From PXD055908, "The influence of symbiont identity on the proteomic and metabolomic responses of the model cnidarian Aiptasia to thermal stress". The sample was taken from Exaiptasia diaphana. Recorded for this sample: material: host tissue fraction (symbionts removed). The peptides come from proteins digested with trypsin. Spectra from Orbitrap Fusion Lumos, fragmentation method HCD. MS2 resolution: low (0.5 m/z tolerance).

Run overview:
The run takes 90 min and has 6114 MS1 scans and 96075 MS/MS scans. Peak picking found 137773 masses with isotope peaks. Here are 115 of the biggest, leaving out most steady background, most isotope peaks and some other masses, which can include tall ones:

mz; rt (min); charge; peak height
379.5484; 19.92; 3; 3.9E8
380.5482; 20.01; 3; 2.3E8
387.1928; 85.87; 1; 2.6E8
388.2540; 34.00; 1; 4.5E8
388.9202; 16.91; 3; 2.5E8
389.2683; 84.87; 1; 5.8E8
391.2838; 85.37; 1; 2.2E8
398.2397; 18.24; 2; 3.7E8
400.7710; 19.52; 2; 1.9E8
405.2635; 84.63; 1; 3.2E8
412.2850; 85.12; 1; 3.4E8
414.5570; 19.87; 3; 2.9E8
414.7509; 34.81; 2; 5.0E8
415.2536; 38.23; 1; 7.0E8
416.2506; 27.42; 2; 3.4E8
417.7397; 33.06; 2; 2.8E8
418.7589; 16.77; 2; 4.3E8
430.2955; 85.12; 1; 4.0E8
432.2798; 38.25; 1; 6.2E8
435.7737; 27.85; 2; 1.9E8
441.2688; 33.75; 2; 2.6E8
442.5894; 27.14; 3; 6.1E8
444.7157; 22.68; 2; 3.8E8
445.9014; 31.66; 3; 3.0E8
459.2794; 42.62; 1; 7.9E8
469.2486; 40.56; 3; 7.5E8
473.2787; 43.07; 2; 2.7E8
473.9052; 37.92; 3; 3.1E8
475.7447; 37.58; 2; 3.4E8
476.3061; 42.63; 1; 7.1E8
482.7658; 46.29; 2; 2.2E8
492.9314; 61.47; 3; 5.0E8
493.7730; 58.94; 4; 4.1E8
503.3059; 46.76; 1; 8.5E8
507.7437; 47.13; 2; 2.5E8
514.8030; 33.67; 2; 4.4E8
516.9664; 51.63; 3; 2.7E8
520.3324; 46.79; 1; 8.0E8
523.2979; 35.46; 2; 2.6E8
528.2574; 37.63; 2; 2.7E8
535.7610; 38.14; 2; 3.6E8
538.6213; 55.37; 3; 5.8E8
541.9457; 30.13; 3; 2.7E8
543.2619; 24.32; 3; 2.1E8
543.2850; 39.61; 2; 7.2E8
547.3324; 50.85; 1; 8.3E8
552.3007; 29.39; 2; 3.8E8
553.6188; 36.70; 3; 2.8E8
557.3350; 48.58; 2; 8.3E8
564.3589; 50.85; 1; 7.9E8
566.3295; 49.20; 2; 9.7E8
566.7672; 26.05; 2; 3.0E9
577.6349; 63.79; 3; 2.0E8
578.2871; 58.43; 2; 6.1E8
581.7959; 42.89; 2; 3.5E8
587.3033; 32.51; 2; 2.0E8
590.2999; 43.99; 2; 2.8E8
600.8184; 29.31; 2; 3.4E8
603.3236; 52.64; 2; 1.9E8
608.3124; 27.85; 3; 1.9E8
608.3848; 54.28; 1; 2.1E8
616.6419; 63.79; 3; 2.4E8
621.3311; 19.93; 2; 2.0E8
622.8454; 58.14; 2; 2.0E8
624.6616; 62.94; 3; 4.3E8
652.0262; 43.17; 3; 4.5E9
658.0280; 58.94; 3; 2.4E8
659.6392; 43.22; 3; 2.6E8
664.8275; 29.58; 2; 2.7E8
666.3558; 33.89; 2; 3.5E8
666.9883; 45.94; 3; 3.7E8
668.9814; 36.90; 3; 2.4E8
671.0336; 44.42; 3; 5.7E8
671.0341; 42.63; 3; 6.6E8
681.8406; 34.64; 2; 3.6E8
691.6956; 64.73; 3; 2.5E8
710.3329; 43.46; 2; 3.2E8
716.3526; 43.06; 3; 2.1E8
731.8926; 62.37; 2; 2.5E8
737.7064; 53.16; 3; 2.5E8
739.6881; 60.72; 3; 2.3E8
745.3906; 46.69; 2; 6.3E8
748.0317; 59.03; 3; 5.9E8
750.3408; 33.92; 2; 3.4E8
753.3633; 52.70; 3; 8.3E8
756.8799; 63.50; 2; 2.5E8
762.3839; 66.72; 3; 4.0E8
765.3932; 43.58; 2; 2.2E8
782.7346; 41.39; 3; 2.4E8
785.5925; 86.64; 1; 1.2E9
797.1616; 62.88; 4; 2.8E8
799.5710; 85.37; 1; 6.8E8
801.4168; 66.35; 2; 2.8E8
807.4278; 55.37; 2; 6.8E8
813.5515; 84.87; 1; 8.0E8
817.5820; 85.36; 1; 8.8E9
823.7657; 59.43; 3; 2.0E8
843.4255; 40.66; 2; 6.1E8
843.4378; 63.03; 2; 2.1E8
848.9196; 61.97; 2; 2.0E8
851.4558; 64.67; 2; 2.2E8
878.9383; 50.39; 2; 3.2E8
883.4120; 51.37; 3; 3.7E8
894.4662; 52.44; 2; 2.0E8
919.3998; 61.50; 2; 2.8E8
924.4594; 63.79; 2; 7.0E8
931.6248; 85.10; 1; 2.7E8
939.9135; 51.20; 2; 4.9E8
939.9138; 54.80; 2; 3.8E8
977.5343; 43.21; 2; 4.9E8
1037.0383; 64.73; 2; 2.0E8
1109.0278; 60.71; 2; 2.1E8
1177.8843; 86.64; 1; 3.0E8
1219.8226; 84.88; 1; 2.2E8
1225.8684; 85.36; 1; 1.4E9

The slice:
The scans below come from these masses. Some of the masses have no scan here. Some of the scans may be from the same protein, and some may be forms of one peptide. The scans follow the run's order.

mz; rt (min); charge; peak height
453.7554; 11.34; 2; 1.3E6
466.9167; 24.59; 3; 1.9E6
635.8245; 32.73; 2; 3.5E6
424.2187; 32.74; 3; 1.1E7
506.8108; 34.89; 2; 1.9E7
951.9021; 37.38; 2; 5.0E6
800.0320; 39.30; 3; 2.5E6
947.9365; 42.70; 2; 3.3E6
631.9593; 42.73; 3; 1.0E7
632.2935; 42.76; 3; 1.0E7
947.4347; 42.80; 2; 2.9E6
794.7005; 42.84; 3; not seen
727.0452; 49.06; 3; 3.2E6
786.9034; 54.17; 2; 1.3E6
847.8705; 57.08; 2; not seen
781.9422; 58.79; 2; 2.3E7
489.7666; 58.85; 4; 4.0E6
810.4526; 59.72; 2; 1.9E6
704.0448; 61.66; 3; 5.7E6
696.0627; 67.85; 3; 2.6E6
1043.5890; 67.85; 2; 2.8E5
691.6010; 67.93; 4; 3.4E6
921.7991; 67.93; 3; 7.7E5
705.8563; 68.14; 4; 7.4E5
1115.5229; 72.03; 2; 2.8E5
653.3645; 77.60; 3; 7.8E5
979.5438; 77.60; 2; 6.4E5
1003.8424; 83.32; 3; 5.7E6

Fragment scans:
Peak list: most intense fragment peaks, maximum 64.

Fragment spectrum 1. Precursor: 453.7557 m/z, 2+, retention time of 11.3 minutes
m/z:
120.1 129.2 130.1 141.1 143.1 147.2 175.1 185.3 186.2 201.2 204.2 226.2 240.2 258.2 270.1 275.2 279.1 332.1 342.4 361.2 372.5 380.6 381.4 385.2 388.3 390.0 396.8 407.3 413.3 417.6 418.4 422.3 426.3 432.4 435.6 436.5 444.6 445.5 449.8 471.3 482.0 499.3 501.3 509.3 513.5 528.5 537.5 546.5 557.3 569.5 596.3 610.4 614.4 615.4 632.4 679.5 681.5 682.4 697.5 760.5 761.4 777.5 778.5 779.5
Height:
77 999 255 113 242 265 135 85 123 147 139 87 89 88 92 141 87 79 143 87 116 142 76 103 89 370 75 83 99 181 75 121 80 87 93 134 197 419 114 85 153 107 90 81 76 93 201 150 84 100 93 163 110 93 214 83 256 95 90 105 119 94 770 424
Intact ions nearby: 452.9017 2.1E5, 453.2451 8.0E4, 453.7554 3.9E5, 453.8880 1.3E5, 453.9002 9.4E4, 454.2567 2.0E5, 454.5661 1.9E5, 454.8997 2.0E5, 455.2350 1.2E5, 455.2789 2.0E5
Peak annotations: y1 +K at 147.2; y2 +G at 204.2; y3 +A at 275.2; y4 +F at 422.3; y5 +S at 509.3; y6 +T at 610.4; y7 +A at 681.5; y8 +P at 778.5; y8++ at 390.0; b2 +KP at 226.2; b6 at 632.4; b8 +AG at 760.5; y1-H2O at 129.2; y2-H2O at 186.2; y3-NH3 at 258.2; y8-NH3 at 761.4; b6-H2O at 614.4; imm F at 120.1; y7 iso1 at 682.4; y8 iso1 at 779.5
Proposed peptide: KPATSFAGK
Confidence in the match: 99%
From: Vinculin (A0A913WQC0)

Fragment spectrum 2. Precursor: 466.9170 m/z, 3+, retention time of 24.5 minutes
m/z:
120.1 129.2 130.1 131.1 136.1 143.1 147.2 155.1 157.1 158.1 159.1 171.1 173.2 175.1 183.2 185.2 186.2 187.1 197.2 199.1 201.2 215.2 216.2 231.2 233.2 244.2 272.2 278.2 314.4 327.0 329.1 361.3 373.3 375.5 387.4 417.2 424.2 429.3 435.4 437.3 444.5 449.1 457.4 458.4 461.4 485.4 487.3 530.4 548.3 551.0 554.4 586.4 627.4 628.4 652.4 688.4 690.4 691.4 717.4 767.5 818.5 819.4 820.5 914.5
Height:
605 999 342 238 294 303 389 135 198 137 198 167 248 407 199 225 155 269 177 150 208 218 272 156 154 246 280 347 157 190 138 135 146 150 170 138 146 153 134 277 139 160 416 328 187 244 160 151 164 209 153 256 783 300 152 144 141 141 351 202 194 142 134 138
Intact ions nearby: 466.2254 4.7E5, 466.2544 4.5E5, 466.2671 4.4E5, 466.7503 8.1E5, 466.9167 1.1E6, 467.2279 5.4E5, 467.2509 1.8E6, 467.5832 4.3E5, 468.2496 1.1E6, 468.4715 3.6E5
Peak annotations: y1 +R at 175.1; y3 +FD at 437.3; y5 +SK at 652.4; y5++ at 327.0; y6 +D at 767.5; y7 +F at 914.5; y9++ +SV at 551.0; b5 at 485.4; y2-H2O at 272.2; y4-NH3 at 548.3; b2-NH3 at 183.2; y7++ or a5 at 457.4; imm F at 120.1
Proposed peptide: KAVSVFDSKFDR
Confidence in the match: 99%
From: Vinculin (A0A913WQC0)

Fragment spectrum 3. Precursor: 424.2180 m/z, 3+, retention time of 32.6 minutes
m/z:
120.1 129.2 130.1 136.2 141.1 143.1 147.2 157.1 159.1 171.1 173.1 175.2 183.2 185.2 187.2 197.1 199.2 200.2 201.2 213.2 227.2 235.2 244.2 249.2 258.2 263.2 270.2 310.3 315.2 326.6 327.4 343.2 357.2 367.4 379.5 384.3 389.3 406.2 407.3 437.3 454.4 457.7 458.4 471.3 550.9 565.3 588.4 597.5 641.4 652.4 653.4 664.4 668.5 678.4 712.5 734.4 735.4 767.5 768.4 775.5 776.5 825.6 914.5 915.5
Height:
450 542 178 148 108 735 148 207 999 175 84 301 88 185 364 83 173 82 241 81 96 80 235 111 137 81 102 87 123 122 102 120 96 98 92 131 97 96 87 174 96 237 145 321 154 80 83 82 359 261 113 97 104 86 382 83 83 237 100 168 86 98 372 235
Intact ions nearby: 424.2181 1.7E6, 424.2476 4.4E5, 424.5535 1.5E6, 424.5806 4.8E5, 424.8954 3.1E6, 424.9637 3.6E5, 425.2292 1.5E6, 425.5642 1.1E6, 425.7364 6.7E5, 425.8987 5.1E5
Compared with scan 2, the neutral mass is about 128.10 Da lighter. The peaks in common include that scan's y1, y3, y5, y6, y7 and y9++. Moved by the same mass: scan 2's b5 to 357.2 (b4 here).
Peak annotations: y1 +R at 175.2; y3 +FD at 437.3; y4 +K at 565.3; y5 +S at 652.4; y6 +D at 767.5; y6++ at 384.3; y7 +F at 914.5; y7++ at 457.7; y9++ +SV at 550.9; b2 +AV at 171.1; b3 +S at 258.2; b4 +V at 357.2; b6++ +FD at 310.3; y1-H2O at 157.1; a2 at 143.1; imm F at 120.1; y5 iso1 at 653.4; y6 iso1 at 768.4; y7 iso1 at 915.5
Proposed peptide: AVSVFDSKFDR
Confidence in the match: 99%
From: Vinculin (A0A913WQC0)

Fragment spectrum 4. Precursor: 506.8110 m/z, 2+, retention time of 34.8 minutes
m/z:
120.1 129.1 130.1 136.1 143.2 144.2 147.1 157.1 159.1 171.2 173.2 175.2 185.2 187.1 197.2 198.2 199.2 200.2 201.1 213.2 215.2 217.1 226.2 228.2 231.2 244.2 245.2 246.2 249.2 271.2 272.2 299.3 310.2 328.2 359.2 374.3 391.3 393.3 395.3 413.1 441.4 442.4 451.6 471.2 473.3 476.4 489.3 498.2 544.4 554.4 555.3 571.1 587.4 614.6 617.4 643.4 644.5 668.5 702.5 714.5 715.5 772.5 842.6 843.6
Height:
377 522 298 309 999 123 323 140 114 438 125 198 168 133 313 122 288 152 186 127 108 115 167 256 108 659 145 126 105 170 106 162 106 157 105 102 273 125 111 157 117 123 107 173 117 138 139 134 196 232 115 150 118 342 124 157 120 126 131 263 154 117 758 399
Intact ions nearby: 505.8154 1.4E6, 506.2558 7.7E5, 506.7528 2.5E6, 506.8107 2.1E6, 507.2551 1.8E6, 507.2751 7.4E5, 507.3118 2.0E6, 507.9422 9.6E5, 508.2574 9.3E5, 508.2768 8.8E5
Peak annotations: y1 +K at 147.1; y3 +LV at 359.2; y4 +N at 473.3; y5 +A at 544.4; y6 +V at 643.4; y7 +A at 714.5; y8++ +A at 393.3; y9 +G at 842.6; b2 +AV at 171.2; b3 +G at 228.2; b4 +A at 299.3; y1-H2O at 129.1; a2 at 143.2; a4 at 271.2; y7 iso1 at 715.5; y9 iso1 at 843.6
Proposed peptide: AVGAAVANLVK
Confidence in the match: 99%
From: Vinculin (A0A913WQC0)

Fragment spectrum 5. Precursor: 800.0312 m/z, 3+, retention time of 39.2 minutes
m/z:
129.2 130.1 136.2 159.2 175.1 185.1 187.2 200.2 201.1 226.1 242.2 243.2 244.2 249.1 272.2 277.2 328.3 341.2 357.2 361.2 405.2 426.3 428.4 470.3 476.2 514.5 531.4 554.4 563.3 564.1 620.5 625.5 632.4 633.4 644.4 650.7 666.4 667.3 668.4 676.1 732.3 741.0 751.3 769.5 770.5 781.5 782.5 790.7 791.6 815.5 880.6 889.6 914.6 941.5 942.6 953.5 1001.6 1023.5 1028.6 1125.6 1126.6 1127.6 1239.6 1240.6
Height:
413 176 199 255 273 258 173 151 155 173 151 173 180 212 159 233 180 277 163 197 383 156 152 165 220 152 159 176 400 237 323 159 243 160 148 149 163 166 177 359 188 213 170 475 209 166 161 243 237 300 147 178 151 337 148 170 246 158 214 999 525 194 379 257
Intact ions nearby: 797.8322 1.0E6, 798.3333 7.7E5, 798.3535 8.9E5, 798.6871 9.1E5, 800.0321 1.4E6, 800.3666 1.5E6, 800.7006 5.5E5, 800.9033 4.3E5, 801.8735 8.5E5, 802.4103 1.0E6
Peak annotations: y1 +R at 175.1; y3 +GE at 361.2; y5 +GI at 531.4; y6 +T at 632.4; y7 +H at 769.5; y9 +GD at 941.5; y10 +S at 1028.6; y11 +P at 1125.6; y11++ at 563.3; y12 +N at 1239.6; y12++ at 620.5; y14++ +LQ at 741.0; b2 +M(ox)E at 277.2; b3 +Q at 405.2; b4 +A at 476.2; b6 +QQ at 732.3; b14++ at 815.5; a2 at 249.1; imm W at 159.2; y7 iso1 at 770.5; y9 iso1 at 942.6; y11 iso1 at 1126.6; y12 iso1 at 1240.6
Proposed peptide: M(ox)EQAQQWLQNPSGDHTGIGER
Confidence in the match: 99%
From: Vinculin (A0A913WQC0)

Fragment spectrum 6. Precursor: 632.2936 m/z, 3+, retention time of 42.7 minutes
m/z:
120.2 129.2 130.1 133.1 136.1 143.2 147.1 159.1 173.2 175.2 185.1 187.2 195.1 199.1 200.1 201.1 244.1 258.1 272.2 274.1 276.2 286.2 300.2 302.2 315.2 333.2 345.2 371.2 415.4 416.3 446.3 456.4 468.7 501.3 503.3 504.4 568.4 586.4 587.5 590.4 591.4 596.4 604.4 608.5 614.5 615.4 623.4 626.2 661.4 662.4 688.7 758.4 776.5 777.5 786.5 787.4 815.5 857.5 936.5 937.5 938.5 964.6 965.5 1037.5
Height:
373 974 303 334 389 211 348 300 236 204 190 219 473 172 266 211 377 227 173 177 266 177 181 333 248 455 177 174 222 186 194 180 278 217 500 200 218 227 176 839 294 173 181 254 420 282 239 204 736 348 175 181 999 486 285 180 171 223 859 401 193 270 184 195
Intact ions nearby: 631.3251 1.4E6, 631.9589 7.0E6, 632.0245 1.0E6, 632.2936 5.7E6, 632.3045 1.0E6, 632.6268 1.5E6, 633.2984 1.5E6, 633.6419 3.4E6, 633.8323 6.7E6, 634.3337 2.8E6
Peak annotations: y1 +K at 147.1; y2 +E at 276.2; y3 +G at 333.2; y4 +L at 446.3; y5 +G at 503.3; y6 +S at 590.4; y7 +A at 661.4; y8 +D at 776.5; y9 +C(cam) at 936.5; y9++ at 468.7; y10 +T at 1037.5; b2 +AK at 200.1; b3 +D at 315.2; b4 +W at 501.3; b5 +I at 614.5; b7 +GD at 786.5; b8 +A at 857.5; y1-H2O at 129.2; b5-H2O at 596.4; a5 at 586.4; b11-H2O++ or y17+++ at 608.5; y8-H2O or a7 at 758.4; precursor-H2O+++ at 626.2; imm W at 159.1; y5 iso1 at 504.4; y6 iso1 at 591.4; y7 iso1 at 662.4; y8 iso1 at 777.5; b7 iso1 at 787.4; y9 iso1 at 937.5
Proposed peptide: AKDWIGDATC(cam)DASGLGEK as its M+1 isotope
Confidence in the match: 99%
From: Vinculin (A0A913WQC0)

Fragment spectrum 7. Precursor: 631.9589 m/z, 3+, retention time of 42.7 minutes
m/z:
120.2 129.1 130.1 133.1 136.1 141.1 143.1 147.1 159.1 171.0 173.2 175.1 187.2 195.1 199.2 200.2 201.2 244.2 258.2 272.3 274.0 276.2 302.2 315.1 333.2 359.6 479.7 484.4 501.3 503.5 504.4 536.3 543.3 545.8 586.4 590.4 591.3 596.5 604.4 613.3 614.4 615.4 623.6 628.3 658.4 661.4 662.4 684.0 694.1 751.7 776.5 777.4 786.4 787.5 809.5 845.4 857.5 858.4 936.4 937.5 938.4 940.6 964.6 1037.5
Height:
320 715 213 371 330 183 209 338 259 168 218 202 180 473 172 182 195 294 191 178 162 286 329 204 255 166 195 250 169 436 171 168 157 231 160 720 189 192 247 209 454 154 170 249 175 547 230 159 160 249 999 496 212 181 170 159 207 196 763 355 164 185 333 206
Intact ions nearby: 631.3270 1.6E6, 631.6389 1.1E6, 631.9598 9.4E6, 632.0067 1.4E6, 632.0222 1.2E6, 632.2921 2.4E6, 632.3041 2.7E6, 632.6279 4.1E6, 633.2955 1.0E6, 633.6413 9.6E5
Peak annotations: y1 +K at 147.1; y2 +E at 276.2; y3 +G at 333.2; y5 +GL at 503.5; y6 +S at 590.4; y7 +A at 661.4; y8 +D at 776.5; y9 +C(cam) at 936.4; y10 +T at 1037.5; b2 +AK at 200.2; b4 +DW at 501.3; b5 +I at 614.4; b7 +GD at 786.4; b8 +A at 857.5; b9++ +T at 479.7; y1-H2O at 129.1; y2-H2O at 258.2; a5 at 586.4; b3 or y3-H2O at 315.1; imm W at 159.1; y5 iso1 at 504.4; y6 iso1 at 591.3; b5 iso1 at 615.4; y7 iso1 at 662.4; y8 iso1 at 777.4; y9 iso1 at 937.5
Proposed peptide: AKDWIGDATC(cam)DASGLGEK
Confidence in the match: 99%
From: Vinculin (A0A913WQC0)

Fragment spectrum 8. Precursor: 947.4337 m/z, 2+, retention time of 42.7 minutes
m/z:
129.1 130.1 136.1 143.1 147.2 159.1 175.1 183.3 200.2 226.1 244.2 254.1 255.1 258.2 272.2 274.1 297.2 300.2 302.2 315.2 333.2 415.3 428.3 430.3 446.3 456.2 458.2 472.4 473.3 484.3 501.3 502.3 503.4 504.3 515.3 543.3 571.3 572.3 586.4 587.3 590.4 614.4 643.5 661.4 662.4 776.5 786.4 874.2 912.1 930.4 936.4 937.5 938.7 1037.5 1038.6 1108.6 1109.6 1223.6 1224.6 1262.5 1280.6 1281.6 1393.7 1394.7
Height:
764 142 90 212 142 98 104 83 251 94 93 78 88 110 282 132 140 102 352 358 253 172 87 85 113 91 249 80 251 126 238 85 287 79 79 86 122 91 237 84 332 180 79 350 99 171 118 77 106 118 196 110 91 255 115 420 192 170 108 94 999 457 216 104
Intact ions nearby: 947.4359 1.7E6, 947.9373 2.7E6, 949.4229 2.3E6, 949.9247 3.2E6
The same neutral mass as scan 7, at another charge and at about the same time. Shared peaks include that scan's y1, y3, y5, y6, y7, y8, y9 and y10.
Peak annotations: y1 +K at 147.2; y3 +GE at 333.2; y4 +L at 446.3; y5 +G at 503.4; y6 +S at 590.4; y7 +A at 661.4; y8 +D at 776.5; y9 +C(cam) at 936.4; y10 +T at 1037.5; y11 +A at 1108.6; y12 +D at 1223.6; y13 +G at 1280.6; y14 +I at 1393.7; y17++ +KDW at 912.1; b2 +AK at 200.2; b3 +D at 315.2; b4 +W at 501.3; b5 +I at 614.4; b7 +GD at 786.4; y1-H2O at 129.1; y2-H2O at 258.2; y4-H2O at 428.3; b2-NH3 at 183.3; b3-H2O at 297.2; b4-NH3 at 484.3; a4 at 473.3; a5 at 586.4; imm W at 159.1; b4 iso1 at 502.3; y5 iso1 at 504.3; y7 iso1 at 662.4; y9 iso1 at 937.5; y10 iso1 at 1038.6; y11 iso1 at 1109.6; y12 iso1 at 1224.6; y13 iso1 at 1281.6; y14 iso1 at 1394.7
Proposed peptide: AKDWIGDATC(cam)DASGLGEK
Confidence in the match: 99%
From: Vinculin (A0A913WQC0)

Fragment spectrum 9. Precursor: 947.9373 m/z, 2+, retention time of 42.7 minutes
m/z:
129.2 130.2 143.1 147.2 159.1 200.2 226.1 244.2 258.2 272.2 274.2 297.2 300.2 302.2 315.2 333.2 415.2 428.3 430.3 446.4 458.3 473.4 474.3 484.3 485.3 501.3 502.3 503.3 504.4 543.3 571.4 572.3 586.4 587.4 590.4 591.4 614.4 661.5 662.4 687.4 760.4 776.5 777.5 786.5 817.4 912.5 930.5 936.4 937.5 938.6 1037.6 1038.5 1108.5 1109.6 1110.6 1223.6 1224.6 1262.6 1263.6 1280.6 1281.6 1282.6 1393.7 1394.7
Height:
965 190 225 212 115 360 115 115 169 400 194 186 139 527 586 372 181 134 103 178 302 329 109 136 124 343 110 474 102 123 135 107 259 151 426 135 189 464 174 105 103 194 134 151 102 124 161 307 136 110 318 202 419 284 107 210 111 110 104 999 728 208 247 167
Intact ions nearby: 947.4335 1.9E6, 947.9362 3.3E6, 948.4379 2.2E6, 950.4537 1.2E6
Peak annotations: y1 +K at 147.2; y3 +GE at 333.2; y4 +L at 446.4; y5 +G at 503.3; y6 +S at 590.4; y7 +A at 661.5; y8 +D at 776.5; y9 +C(cam) at 936.4; y10 +T at 1037.6; y11 +A at 1108.5; y12 +D at 1223.6; y13 +G at 1280.6; y14 +I at 1393.7; b2 +AK at 200.2; b3 +D at 315.2; b4 +W at 501.3; b5 +I at 614.4; b7 +GD at 786.5; y1-H2O at 129.2; y2-H2O at 258.2; y4-H2O at 428.3; y13-H2O at 1262.6; b3-H2O at 297.2; b4-NH3 at 484.3; a4 at 473.4; a5 at 586.4; a9 at 930.5; imm W at 159.1; b4 iso1 at 502.3; y5 iso1 at 504.4; y6 iso1 at 591.4; y7 iso1 at 662.4; y9 iso1 at 937.5; y10 iso1 at 1038.5; y11 iso1 at 1109.6; y12 iso1 at 1224.6; y13 iso1 at 1281.6; y14 iso1 at 1394.7
Proposed peptide: AKDWIGDATC(cam)DASGLGEK as its M+1 isotope
Confidence in the match: 99%
From: Vinculin (A0A913WQC0)

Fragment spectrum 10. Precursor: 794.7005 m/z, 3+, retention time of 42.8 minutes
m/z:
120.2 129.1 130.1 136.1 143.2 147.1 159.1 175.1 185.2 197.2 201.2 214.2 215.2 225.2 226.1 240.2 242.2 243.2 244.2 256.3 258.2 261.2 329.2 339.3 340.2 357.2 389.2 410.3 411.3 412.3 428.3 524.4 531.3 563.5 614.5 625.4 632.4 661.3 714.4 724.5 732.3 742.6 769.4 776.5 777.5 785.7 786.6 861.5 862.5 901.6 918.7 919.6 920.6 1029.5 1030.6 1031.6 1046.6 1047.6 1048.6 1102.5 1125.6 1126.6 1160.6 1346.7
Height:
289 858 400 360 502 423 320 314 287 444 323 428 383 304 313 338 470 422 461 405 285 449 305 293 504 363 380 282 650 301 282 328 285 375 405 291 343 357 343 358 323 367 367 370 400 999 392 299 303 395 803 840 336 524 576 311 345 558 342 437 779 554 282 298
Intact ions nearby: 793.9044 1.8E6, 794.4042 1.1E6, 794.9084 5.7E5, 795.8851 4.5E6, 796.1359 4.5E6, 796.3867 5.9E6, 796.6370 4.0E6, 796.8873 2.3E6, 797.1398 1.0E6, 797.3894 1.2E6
Relative to scan 5, the neutral mass is about 15.99 Da lighter. Shared peaks include scan 5's y1, y5, y6, y7, y11 and y11++. Shifted by that mass: that scan's b2 to 261.2, b3 to 389.2.
Peak annotations: y1 +R at 175.1; y5 at 531.3; y6 +T at 632.4; y7 +H at 769.4; y11 at 1125.6; y11++ at 563.5; b2 +ME at 261.2; b3 +Q at 389.2; imm W at 159.1; y11 iso1 at 1126.6
Proposed peptide: MEQAQQWLQNPSGDHTGIGER
Confidence in the match: 90%
From: Vinculin (A0A913WQC0)

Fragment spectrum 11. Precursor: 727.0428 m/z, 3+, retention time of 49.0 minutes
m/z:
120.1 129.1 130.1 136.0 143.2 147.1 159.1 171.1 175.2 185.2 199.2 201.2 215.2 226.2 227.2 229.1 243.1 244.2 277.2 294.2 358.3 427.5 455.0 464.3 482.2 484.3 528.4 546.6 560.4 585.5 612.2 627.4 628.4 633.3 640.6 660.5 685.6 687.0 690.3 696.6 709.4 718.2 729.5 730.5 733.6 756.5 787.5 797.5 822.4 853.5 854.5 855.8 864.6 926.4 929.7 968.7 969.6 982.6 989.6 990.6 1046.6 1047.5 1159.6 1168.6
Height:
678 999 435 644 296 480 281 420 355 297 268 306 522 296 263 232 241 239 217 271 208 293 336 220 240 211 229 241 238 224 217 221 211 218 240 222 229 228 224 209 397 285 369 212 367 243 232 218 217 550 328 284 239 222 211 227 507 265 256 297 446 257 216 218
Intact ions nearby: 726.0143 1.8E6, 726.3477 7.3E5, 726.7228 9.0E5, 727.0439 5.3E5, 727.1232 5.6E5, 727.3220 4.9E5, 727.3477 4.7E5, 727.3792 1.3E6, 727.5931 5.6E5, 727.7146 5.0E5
Peak annotations: y1 +R at 175.2; y3++ +LL at 201.2; y6 +QQV at 756.5; y7 +P at 853.5; y7++ at 427.5; y8 +E at 982.6; y13++ at 733.6; y14++ +K at 797.5; b2 +LE at 243.1; b3 +D at 358.3; b9++ at 484.3; a2 at 215.2; y7 iso1 at 854.5
Proposed peptide: LEDLDKPGVDDEPQQVLLR
Confidence in the match: 99%
From: Regulator of nonsense transcripts 1-like (A0A913XIM2)

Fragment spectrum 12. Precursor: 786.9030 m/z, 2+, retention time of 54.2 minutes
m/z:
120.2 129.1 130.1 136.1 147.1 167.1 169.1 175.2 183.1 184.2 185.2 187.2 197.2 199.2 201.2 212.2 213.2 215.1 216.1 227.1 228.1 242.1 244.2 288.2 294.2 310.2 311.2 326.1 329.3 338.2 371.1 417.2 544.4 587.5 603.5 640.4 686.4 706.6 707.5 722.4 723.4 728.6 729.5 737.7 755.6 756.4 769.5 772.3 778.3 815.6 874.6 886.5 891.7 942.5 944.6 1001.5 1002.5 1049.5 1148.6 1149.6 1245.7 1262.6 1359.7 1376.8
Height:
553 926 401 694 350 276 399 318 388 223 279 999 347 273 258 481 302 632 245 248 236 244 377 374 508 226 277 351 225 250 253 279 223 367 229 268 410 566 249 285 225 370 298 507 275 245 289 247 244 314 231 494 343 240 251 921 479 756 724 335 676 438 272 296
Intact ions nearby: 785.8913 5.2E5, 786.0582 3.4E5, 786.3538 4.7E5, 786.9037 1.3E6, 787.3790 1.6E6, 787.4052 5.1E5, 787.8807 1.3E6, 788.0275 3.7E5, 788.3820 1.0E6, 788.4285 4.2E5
Peak annotations: y1 +R at 175.2; y2 +L at 288.2; y3 +E at 417.2; y5 +GI at 587.5; y6 +V at 686.4; y7 +E at 815.6; y8 +E at 944.6; y9 +G at 1001.5; y10 +F at 1148.6; y11 +N at 1262.6; y12 +N at 1376.8; y13++ +P at 737.7; b2 +VP at 197.2; b3 +N at 311.2; y12-NH3 at 1359.7; b3-NH3 at 294.2; a2 at 169.1; a5 at 544.4; imm F at 120.2; y9 iso1 at 1002.5; y10 iso1 at 1149.6
Proposed peptide: VPNNFGEEVGIELR
Confidence in the match: 99%
From: Regulator of nonsense transcripts 1-like (A0A913XIM2)

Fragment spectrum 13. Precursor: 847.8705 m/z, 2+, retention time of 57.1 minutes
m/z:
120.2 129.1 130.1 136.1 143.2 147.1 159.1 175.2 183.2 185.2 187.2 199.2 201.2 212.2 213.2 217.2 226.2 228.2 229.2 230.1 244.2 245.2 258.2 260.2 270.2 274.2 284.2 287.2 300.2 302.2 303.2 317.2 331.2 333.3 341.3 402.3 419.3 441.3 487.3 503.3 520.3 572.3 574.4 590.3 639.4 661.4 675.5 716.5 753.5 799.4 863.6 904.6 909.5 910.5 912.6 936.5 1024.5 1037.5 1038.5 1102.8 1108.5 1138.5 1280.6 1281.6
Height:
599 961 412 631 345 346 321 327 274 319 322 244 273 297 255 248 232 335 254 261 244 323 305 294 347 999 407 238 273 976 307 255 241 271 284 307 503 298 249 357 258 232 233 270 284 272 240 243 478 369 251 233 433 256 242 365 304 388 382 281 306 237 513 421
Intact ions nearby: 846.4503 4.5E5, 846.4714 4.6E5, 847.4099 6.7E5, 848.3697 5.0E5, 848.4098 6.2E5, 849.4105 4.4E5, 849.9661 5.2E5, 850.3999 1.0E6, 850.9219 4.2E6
Compared with scan 8, the neutral mass is about 199.13 Da lighter. Recurring here: that scan's y3, y5, y6, y7, y9, y10, y11 and y13. Moved by the same mass: scan 8's b4 to 302.2 (b2 here).
Peak annotations: y1 +K at 147.1; y3 +GE at 333.3; y5 +GL at 503.3; y6 +S at 590.3; y7 +A at 661.4; y9 +C(cam)D at 936.5; y10 +T at 1037.5; y11 +A at 1108.5; y13 +GD at 1280.6; b2 +DW at 302.2; y1-H2O at 129.1; y6-H2O at 572.3; b2-H2O at 284.2; a2 at 274.2; imm W at 159.1; y13 iso1 at 1281.6
Proposed peptide: DWIGDATC(cam)DASGLGEK
Confidence in the match: 99%
From: Vinculin (A0A913WQC0)

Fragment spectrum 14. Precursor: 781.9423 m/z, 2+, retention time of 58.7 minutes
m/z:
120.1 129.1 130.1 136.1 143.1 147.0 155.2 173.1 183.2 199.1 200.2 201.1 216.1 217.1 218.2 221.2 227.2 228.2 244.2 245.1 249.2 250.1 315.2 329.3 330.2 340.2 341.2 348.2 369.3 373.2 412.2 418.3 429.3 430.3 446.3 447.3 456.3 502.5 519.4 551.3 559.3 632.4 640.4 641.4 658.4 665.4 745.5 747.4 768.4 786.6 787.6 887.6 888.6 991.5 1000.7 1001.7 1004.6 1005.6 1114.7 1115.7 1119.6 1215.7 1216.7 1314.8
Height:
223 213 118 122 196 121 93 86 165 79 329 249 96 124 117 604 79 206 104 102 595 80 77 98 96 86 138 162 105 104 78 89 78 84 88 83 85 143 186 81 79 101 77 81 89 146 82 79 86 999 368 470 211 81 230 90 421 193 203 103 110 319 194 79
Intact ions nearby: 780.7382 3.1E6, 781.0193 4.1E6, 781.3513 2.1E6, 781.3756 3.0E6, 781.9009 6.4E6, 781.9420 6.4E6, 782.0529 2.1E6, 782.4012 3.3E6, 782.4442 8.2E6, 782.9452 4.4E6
Peak annotations: y1 +K at 147.0; y2 +A at 218.2; y4 +SL at 418.3; y5 +T at 519.4; y6 +I at 632.4; y8 +PG at 786.6; y9 +T at 887.6; y10 +L at 1000.7; y11 +N at 1114.7; y12 +T at 1215.7; y13 +V at 1314.8; b2 +TF at 249.2; b3 +V at 348.2; y1-H2O at 129.1; y2-H2O at 200.2; b6-H2O at 658.4; a2 at 221.2; imm F at 120.1; y8 iso1 at 787.6; y9 iso1 at 888.6; y10 iso1 at 1001.7; y11 iso1 at 1115.7; y12 iso1 at 1216.7
Proposed peptide: TFVTNLTPGITSLAK
Confidence in the match: 99%
From: Vinculin (A0A913WQC0)

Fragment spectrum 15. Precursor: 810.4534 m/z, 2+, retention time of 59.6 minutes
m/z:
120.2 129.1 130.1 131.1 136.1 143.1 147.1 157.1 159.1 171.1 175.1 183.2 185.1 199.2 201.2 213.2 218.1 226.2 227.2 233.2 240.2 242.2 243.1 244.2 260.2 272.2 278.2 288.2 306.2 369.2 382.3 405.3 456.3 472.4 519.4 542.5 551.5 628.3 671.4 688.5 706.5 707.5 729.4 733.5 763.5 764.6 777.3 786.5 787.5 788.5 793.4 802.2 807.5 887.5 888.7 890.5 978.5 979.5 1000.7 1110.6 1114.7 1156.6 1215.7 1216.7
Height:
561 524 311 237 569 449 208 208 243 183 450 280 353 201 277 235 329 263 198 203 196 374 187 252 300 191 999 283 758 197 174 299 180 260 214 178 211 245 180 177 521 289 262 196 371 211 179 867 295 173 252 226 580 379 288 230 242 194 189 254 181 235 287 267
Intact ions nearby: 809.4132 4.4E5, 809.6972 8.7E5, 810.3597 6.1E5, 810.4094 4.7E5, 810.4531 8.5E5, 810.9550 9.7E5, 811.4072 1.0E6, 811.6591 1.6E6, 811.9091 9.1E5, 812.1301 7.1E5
Compared with scan 14, this peptide measures about 57.02 Da heavier. Recurring here: scan 14's y1, y2, y5, y8, y9, y10, y11 and y12. Shifted by that mass: that scan's b2 to 306.2, b3 to 405.3.
Peak annotations: y1 +K at 147.1; y2 +A at 218.1; y5 +TSL at 519.4; y8 +PGI at 786.5; y9 +T at 887.5; y10 +L at 1000.7; y11 +N at 1114.7; y12 +T at 1215.7; b1 +(cam)-T at 159.1; b2 +F at 306.2; b3 +V at 405.3; b6 +TNL at 733.5; y1-H2O at 129.1; y7-H2O at 671.4; b2-H2O at 288.2; a2 at 278.2; imm F at 120.2; y8 iso1 at 787.5; y12 iso1 at 1216.7
Proposed peptide: (cam)-TFVTNLTPGITSLAK
Confidence in the match: 85%
Alternatives: something else, 15%
From: Vinculin (A0A913WQC0)

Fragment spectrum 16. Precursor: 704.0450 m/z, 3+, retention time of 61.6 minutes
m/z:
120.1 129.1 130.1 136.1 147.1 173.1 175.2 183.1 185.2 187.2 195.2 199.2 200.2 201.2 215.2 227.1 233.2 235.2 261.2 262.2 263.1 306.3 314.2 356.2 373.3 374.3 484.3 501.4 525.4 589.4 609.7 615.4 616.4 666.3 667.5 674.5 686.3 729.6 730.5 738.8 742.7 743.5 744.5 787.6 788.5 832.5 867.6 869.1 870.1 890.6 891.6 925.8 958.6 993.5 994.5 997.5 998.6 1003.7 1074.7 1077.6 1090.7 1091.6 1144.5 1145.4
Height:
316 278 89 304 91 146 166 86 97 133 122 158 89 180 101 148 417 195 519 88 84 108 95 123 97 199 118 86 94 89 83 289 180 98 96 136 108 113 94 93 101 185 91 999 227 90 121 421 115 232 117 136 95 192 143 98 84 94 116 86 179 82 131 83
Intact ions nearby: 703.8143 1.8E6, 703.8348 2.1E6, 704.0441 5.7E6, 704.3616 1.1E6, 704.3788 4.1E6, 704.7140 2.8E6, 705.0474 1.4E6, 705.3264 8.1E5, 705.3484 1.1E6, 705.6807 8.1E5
Peak annotations: y1 +R at 175.2; y3++ +TL at 195.2; y5 +PE at 615.4; y6 +K at 743.5; y7 +F at 890.6; y8 +I at 1003.7; y9 +S at 1090.7; y11++ +EQ at 674.5; y12++ +E at 738.8; y13++ +P at 787.6; y14++ +Y at 869.1; y15++ +L at 925.8; b2 +IF at 261.2; b3 +L at 374.3; a2 at 233.2; imm F at 120.1; imm Y at 136.1; y6 iso1 at 744.5; y7 iso1 at 891.6; y9 iso1 at 1091.6
Proposed peptide: IFLYPEEQSIFKPETLR
Confidence in the match: 99%
From: Beta-lactamase-related domain-containing protein (A0A913XLW9)

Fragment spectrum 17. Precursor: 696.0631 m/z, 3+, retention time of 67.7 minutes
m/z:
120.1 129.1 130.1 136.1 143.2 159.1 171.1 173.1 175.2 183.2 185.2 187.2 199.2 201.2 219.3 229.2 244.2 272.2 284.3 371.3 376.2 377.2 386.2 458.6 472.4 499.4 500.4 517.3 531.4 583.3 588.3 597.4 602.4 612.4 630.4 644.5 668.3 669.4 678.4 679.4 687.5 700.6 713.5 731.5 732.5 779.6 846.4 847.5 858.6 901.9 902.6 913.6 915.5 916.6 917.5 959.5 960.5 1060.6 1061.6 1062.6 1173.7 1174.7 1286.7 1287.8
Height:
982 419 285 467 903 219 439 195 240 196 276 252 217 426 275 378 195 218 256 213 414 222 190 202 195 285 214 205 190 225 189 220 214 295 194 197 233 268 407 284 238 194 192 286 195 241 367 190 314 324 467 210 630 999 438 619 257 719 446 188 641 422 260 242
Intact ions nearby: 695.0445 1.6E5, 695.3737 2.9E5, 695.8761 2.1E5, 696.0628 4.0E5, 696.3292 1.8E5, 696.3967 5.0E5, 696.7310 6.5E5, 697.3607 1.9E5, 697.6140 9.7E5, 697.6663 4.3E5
Peak annotations: y4 at 531.4; y5 +A at 602.4; y6 +E at 731.5; y7 +D at 846.4; y8 +L at 959.5; y9 +T at 1060.6; y10 +L at 1173.7; y11 +L at 1286.7; y12++ +L at 700.6; y14++ +SA at 779.6; y16++ +GT at 858.6; y17++ +S at 901.9; b2 +GI at 171.1; b3 +L at 284.3; b4 +S at 371.3; b8 at 687.5; b10 +LL at 913.6; b14++ at 678.4; y1-H2O at 129.1; y6-H2O at 713.5; a2 at 143.2; a7 at 588.3; b8-H2O or b14-H2O++ at 669.4; y7 iso1 at 847.5; y8 iso1 at 960.5; y9 iso1 at 1061.6; y10 iso1 at 1174.7; y11 iso1 at 1287.8
Proposed peptide: GILSGTSALLLTLDEAEVRK
Confidence in the match: 99%
From: Vinculin (A0A913WQC0)

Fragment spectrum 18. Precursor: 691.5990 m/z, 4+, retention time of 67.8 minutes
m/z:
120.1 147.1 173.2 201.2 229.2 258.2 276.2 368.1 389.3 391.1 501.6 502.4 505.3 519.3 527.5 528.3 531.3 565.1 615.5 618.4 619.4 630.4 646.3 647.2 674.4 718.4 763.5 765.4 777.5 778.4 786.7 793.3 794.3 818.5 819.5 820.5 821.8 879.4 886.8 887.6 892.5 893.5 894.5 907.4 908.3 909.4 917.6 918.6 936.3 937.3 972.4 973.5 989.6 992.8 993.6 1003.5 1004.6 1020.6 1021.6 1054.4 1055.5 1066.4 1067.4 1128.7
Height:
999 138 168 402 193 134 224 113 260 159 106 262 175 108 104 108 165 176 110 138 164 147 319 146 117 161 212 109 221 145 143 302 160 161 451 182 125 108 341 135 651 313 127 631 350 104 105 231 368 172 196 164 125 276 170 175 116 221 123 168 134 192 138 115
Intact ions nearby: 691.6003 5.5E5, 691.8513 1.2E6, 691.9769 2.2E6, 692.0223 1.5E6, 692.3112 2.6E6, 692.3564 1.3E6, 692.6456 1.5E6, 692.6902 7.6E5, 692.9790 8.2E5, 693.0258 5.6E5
Peak annotations: y3++ +VAR at 173.2; y5 +SS at 519.3; y7 +PF at 763.5; y12++ at 674.4; y14++ +SH at 786.7; y16++ +EA at 886.8; y17++ +V at 936.3; y19++ +FL at 1066.4; b2 +VE at 229.2; b14++ at 765.4; y5-NH3 at 502.4; a2 at 201.2; imm F at 120.1
Proposed peptide: VEESSTFLVEASHILKDDPFSSVAR
Confidence in the match: 99%
From: Vinculin (A0A913WQC0)

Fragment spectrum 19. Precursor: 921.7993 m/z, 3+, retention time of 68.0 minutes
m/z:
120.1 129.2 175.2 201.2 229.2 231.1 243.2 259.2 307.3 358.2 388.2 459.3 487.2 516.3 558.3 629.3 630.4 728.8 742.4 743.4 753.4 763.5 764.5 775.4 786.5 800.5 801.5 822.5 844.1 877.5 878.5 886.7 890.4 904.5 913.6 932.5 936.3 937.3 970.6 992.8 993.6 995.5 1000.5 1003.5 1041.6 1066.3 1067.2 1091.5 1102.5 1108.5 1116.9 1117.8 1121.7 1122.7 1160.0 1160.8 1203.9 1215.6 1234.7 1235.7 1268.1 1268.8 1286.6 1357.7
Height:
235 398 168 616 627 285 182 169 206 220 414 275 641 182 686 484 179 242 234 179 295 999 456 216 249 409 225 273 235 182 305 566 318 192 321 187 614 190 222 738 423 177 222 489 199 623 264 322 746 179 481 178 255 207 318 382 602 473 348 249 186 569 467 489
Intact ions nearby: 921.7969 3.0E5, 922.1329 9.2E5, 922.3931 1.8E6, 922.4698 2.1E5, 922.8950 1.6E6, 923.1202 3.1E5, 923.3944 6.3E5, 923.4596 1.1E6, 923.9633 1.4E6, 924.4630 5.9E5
The same neutral mass as scan 18, in a different charge state and at about the same time. Recurring here: that scan's b2, y7, y14++, y16++, y17++ and y19++.
Peak annotations: y1 +R at 175.2; y7 at 763.5; y8 +D at 878.5; y9 +D at 993.6; y10 +K at 1121.7; y11 +L at 1234.7; y14++ +SHI at 786.5; y16++ +EA at 886.7; y17++ +V at 936.3; y18++ +L at 992.8; y19++ +F at 1066.3; y20++ +T at 1116.9; y21++ +S at 1160.0; y22++ +S at 1203.9; y23++ +E at 1268.1; b2 +VE at 229.2; b3 +E at 358.2; a2 at 201.2; imm F at 120.1; y7 iso1 at 764.5; y10 iso1 at 1122.7; y11 iso1 at 1235.7
Proposed peptide: VEESSTFLVEASHILKDDPFSSVAR
Confidence in the match: 99%
From: Vinculin (A0A913WQC0)

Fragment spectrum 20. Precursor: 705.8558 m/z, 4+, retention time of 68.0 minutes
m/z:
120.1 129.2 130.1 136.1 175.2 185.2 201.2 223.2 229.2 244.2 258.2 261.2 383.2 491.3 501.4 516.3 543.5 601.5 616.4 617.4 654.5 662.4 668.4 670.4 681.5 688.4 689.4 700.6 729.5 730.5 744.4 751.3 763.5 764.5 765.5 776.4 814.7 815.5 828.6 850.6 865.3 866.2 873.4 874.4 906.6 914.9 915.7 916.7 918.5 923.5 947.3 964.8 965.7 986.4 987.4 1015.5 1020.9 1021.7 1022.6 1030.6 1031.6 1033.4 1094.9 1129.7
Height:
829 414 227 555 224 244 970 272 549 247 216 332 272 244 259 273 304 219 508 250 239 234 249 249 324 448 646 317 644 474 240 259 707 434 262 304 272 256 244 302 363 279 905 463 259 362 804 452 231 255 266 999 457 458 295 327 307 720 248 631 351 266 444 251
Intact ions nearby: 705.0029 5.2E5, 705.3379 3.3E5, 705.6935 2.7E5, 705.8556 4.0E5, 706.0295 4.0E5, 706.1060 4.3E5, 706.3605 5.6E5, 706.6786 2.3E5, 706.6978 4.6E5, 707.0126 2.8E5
Peak annotations: y1 +R at 175.2; y7 at 763.5; y14++ at 814.7; y17++ +VEA at 964.8; y19++ +FL at 1094.9; b2 +VE at 229.2; y5-H2O at 501.4; a2 at 201.2; y15++ or b15++ at 850.6; y16++ or b16++ at 914.9; imm F at 120.1; y7 iso1 at 764.5
Proposed peptide: VEESSTFLVEASH(cam)ILKDDPFSSVAR
Confidence in the match: 25%
Alternatives: VEESSTFLVEASHILKDD(cam)PFSSVAR, 5%; something else, 70%
Localization is not certain.
From: Vinculin (A0A913WQC0), if the peptide is right

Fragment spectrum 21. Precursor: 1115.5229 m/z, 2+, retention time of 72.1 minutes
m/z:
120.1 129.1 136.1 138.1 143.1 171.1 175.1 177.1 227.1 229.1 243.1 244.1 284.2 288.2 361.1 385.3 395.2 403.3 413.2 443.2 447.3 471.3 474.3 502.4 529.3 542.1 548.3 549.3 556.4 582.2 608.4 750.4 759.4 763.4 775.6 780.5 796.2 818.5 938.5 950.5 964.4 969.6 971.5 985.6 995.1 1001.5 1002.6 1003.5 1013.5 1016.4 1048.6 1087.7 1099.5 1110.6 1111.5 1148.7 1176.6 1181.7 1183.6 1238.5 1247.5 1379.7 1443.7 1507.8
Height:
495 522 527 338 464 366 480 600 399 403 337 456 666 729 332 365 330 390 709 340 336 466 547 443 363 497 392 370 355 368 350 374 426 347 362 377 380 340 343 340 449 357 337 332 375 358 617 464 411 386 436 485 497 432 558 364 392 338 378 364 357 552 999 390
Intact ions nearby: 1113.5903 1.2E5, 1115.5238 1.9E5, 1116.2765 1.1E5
Peak annotations: y1 +R at 175.1; y2 +L at 288.2; y3 +D at 403.3; y4 +A at 474.3; y6 +EM(ox) at 750.4; y8 +VD at 964.4; y9 +M(ox) at 1111.5; y9++ at 556.4; y13 at 1507.8; b2 +GL at 171.1; b3 +L at 284.2; b4 +E at 413.2; a2 at 143.1; imm F at 120.1; imm Y at 136.1
Proposed peptide: GLLEYFPVAEM(ox)VDEM(ox)ADLR
Confidence in the match: 99%
From: Vinculin (A0A913WQC0)

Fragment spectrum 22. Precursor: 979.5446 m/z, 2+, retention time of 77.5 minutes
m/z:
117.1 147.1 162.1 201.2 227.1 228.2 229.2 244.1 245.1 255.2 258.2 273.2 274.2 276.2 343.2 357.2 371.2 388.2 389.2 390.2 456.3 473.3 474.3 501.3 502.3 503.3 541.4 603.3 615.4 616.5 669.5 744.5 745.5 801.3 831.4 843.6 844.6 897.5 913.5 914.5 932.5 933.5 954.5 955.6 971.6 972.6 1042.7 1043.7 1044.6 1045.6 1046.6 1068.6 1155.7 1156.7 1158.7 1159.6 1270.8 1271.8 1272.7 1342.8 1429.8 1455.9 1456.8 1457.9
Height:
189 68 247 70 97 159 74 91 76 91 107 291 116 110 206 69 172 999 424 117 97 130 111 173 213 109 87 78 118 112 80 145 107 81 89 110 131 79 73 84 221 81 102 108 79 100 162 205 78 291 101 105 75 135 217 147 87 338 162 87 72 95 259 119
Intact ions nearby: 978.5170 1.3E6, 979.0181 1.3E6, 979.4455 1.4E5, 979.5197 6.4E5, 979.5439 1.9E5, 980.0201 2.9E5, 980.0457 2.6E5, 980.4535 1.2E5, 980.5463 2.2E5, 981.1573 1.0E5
Compared with scan 17, this peptide measures about 128.09 Da lighter. The peaks in common include that scan's b4 and b10. Moved by the same mass: scan 17's y5 to 474.3 (y4 here), y6 to 603.3 (y5 here), y8 to 831.4 (y7 here), y9 to 932.5 (y8 here), y10 to 1045.6 (y9 here).
Peak annotations: y4 at 474.3; y5 +E at 603.3; y7 +LD at 831.4; y8 +T at 932.5; y9 +L at 1045.6; y10 +L at 1158.7; y11 +L at 1271.8; y12 +A at 1342.8; y13 +S at 1429.8; b4 at 371.2; b10 at 913.5; y4-H2O at 456.3; y8-H2O at 914.5; b8-H2O at 669.5; a4 at 343.2; a6 at 501.3; a15 at 1456.8; y8 iso1 at 933.5; y9 iso1 at 1046.6; y10 iso1 at 1159.6; y11 iso1 at 1272.7
Proposed peptide: GILSGTSALLLTLDEAEVR
Confidence in the match: 99%
From: Vinculin (A0A913WQC0)

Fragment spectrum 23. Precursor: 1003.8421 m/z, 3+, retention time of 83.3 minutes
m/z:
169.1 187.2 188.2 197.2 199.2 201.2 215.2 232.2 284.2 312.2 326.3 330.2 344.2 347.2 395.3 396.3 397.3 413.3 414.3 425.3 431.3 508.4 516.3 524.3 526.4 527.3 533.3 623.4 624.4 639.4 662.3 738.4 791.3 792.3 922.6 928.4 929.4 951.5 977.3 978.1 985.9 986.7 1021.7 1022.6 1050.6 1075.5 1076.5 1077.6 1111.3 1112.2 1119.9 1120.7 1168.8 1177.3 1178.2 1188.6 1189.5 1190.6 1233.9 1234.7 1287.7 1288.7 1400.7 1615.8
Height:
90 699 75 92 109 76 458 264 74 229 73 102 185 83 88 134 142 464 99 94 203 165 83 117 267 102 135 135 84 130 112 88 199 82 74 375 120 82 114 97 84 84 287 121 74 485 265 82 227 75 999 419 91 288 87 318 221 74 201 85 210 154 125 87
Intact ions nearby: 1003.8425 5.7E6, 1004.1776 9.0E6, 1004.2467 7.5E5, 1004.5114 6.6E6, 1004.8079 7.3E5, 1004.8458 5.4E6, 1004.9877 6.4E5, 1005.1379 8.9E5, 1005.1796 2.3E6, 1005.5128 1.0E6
Peak annotations: y2 +GR at 232.2; y3 +D at 347.2; y5 +GE at 533.3; y6 +E at 662.3; y7 +E at 791.3; y7++ at 396.3; y8 +H at 928.4; y9 +F at 1075.5; y10 +I at 1188.6; y11 +V at 1287.7; y12 +L at 1400.7; y14 +SQ at 1615.8; y17++ +QQV at 985.9; y18++ +A at 1021.7; y20++ +PV at 1119.9; y21++ +D at 1177.3; y22++ +L at 1233.9; b2 +TI at 215.2; b3 +E at 344.2; b4 +S at 431.3; y3-NH3 at 330.2; b2-H2O at 197.2; b3-H2O at 326.3; b4-H2O at 413.3; b5-H2O at 526.4; b6-H2O at 639.4; a2 at 187.2; y5-NH3 or a5 at 516.3; b4-H2O iso1 at 414.3; b5-H2O iso1 at 527.3; y7 iso1 at 792.3; y8 iso1 at 929.4; y9 iso1 at 1076.5; y10 iso1 at 1189.5; y11 iso1 at 1288.7
Proposed peptide: TIESILDPVAQQVSQLVIFHEEGEDGR
Confidence in the match: 99%
From: Vinculin (A0A913WQC0)

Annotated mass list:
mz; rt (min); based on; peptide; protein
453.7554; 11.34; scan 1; KPATSFAGK; Vinculin (A0A913WQC0)
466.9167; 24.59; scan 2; KAVSVFDSKFDR; Vinculin (A0A913WQC0)
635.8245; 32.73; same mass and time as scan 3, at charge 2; AVSVFDSKFDR; Vinculin (A0A913WQC0)
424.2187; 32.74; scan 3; AVSVFDSKFDR; Vinculin (A0A913WQC0)
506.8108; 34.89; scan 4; AVGAAVANLVK; Vinculin (A0A913WQC0)
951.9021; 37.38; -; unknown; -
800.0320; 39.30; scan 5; M(ox)EQAQQWLQNPSGDHTGIGER; Vinculin (A0A913WQC0)
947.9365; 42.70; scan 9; AKDWIGDATC(cam)DASGLGEK as its M+1 isotope; Vinculin (A0A913WQC0)
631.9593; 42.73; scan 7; AKDWIGDATC(cam)DASGLGEK; Vinculin (A0A913WQC0)
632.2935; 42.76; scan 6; AKDWIGDATC(cam)DASGLGEK as its M+1 isotope; Vinculin (A0A913WQC0)
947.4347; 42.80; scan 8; AKDWIGDATC(cam)DASGLGEK; Vinculin (A0A913WQC0)
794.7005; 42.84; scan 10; MEQAQQWLQNPSGDHTGIGER; Vinculin (A0A913WQC0)
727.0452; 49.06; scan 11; LEDLDKPGVDDEPQQVLLR; Regulator of nonsense transcripts 1-like (A0A913XIM2)
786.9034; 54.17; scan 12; VPNNFGEEVGIELR; Regulator of nonsense transcripts 1-like (A0A913XIM2)
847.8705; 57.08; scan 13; DWIGDATC(cam)DASGLGEK; Vinculin (A0A913WQC0)
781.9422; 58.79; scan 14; TFVTNLTPGITSLAK; Vinculin (A0A913WQC0)
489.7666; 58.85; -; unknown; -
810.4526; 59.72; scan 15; (cam)-TFVTNLTPGITSLAK; Vinculin (A0A913WQC0)
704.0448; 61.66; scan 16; IFLYPEEQSIFKPETLR; Beta-lactamase-related domain-containing protein (A0A913XLW9)
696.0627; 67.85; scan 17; GILSGTSALLLTLDEAEVRK; Vinculin (A0A913WQC0)
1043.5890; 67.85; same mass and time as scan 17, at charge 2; GILSGTSALLLTLDEAEVRK; Vinculin (A0A913WQC0)
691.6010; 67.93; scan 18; VEESSTFLVEASHILKDDPFSSVAR; Vinculin (A0A913WQC0)
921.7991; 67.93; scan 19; VEESSTFLVEASHILKDDPFSSVAR; Vinculin (A0A913WQC0)
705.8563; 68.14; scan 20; VEESSTFLVEASH(cam)ILKDDPFSSVAR (only a guess); Vinculin (A0A913WQC0), if the peptide is right
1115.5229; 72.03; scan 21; GLLEYFPVAEM(ox)VDEM(ox)ADLR; Vinculin (A0A913WQC0)
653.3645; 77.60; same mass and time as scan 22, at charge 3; GILSGTSALLLTLDEAEVR; Vinculin (A0A913WQC0)
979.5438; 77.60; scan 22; GILSGTSALLLTLDEAEVR; Vinculin (A0A913WQC0)
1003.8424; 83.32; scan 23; TIESILDPVAQQVSQLVIFHEEGEDGR; Vinculin (A0A913WQC0)

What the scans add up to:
- Scans 1, 2, 3, 4, 5, 6, 7, 8, 9, 10, 13, 14, 15, 17, 18, 19, 21, 22 and 23: 13 peptides of Vinculin (A0A913WQC0). These scans cover residues 8-34, 45-55, 80-104, 113-132, 139-172, 264-293 and 377-406 of its 868 residues. Scan 20 may belong here too.
- Scans 11 and 12: 2 peptides of Regulator of nonsense transcripts 1-like (A0A913XIM2). These scans cover residues 269-287 and 375-388 of its 1119 residues.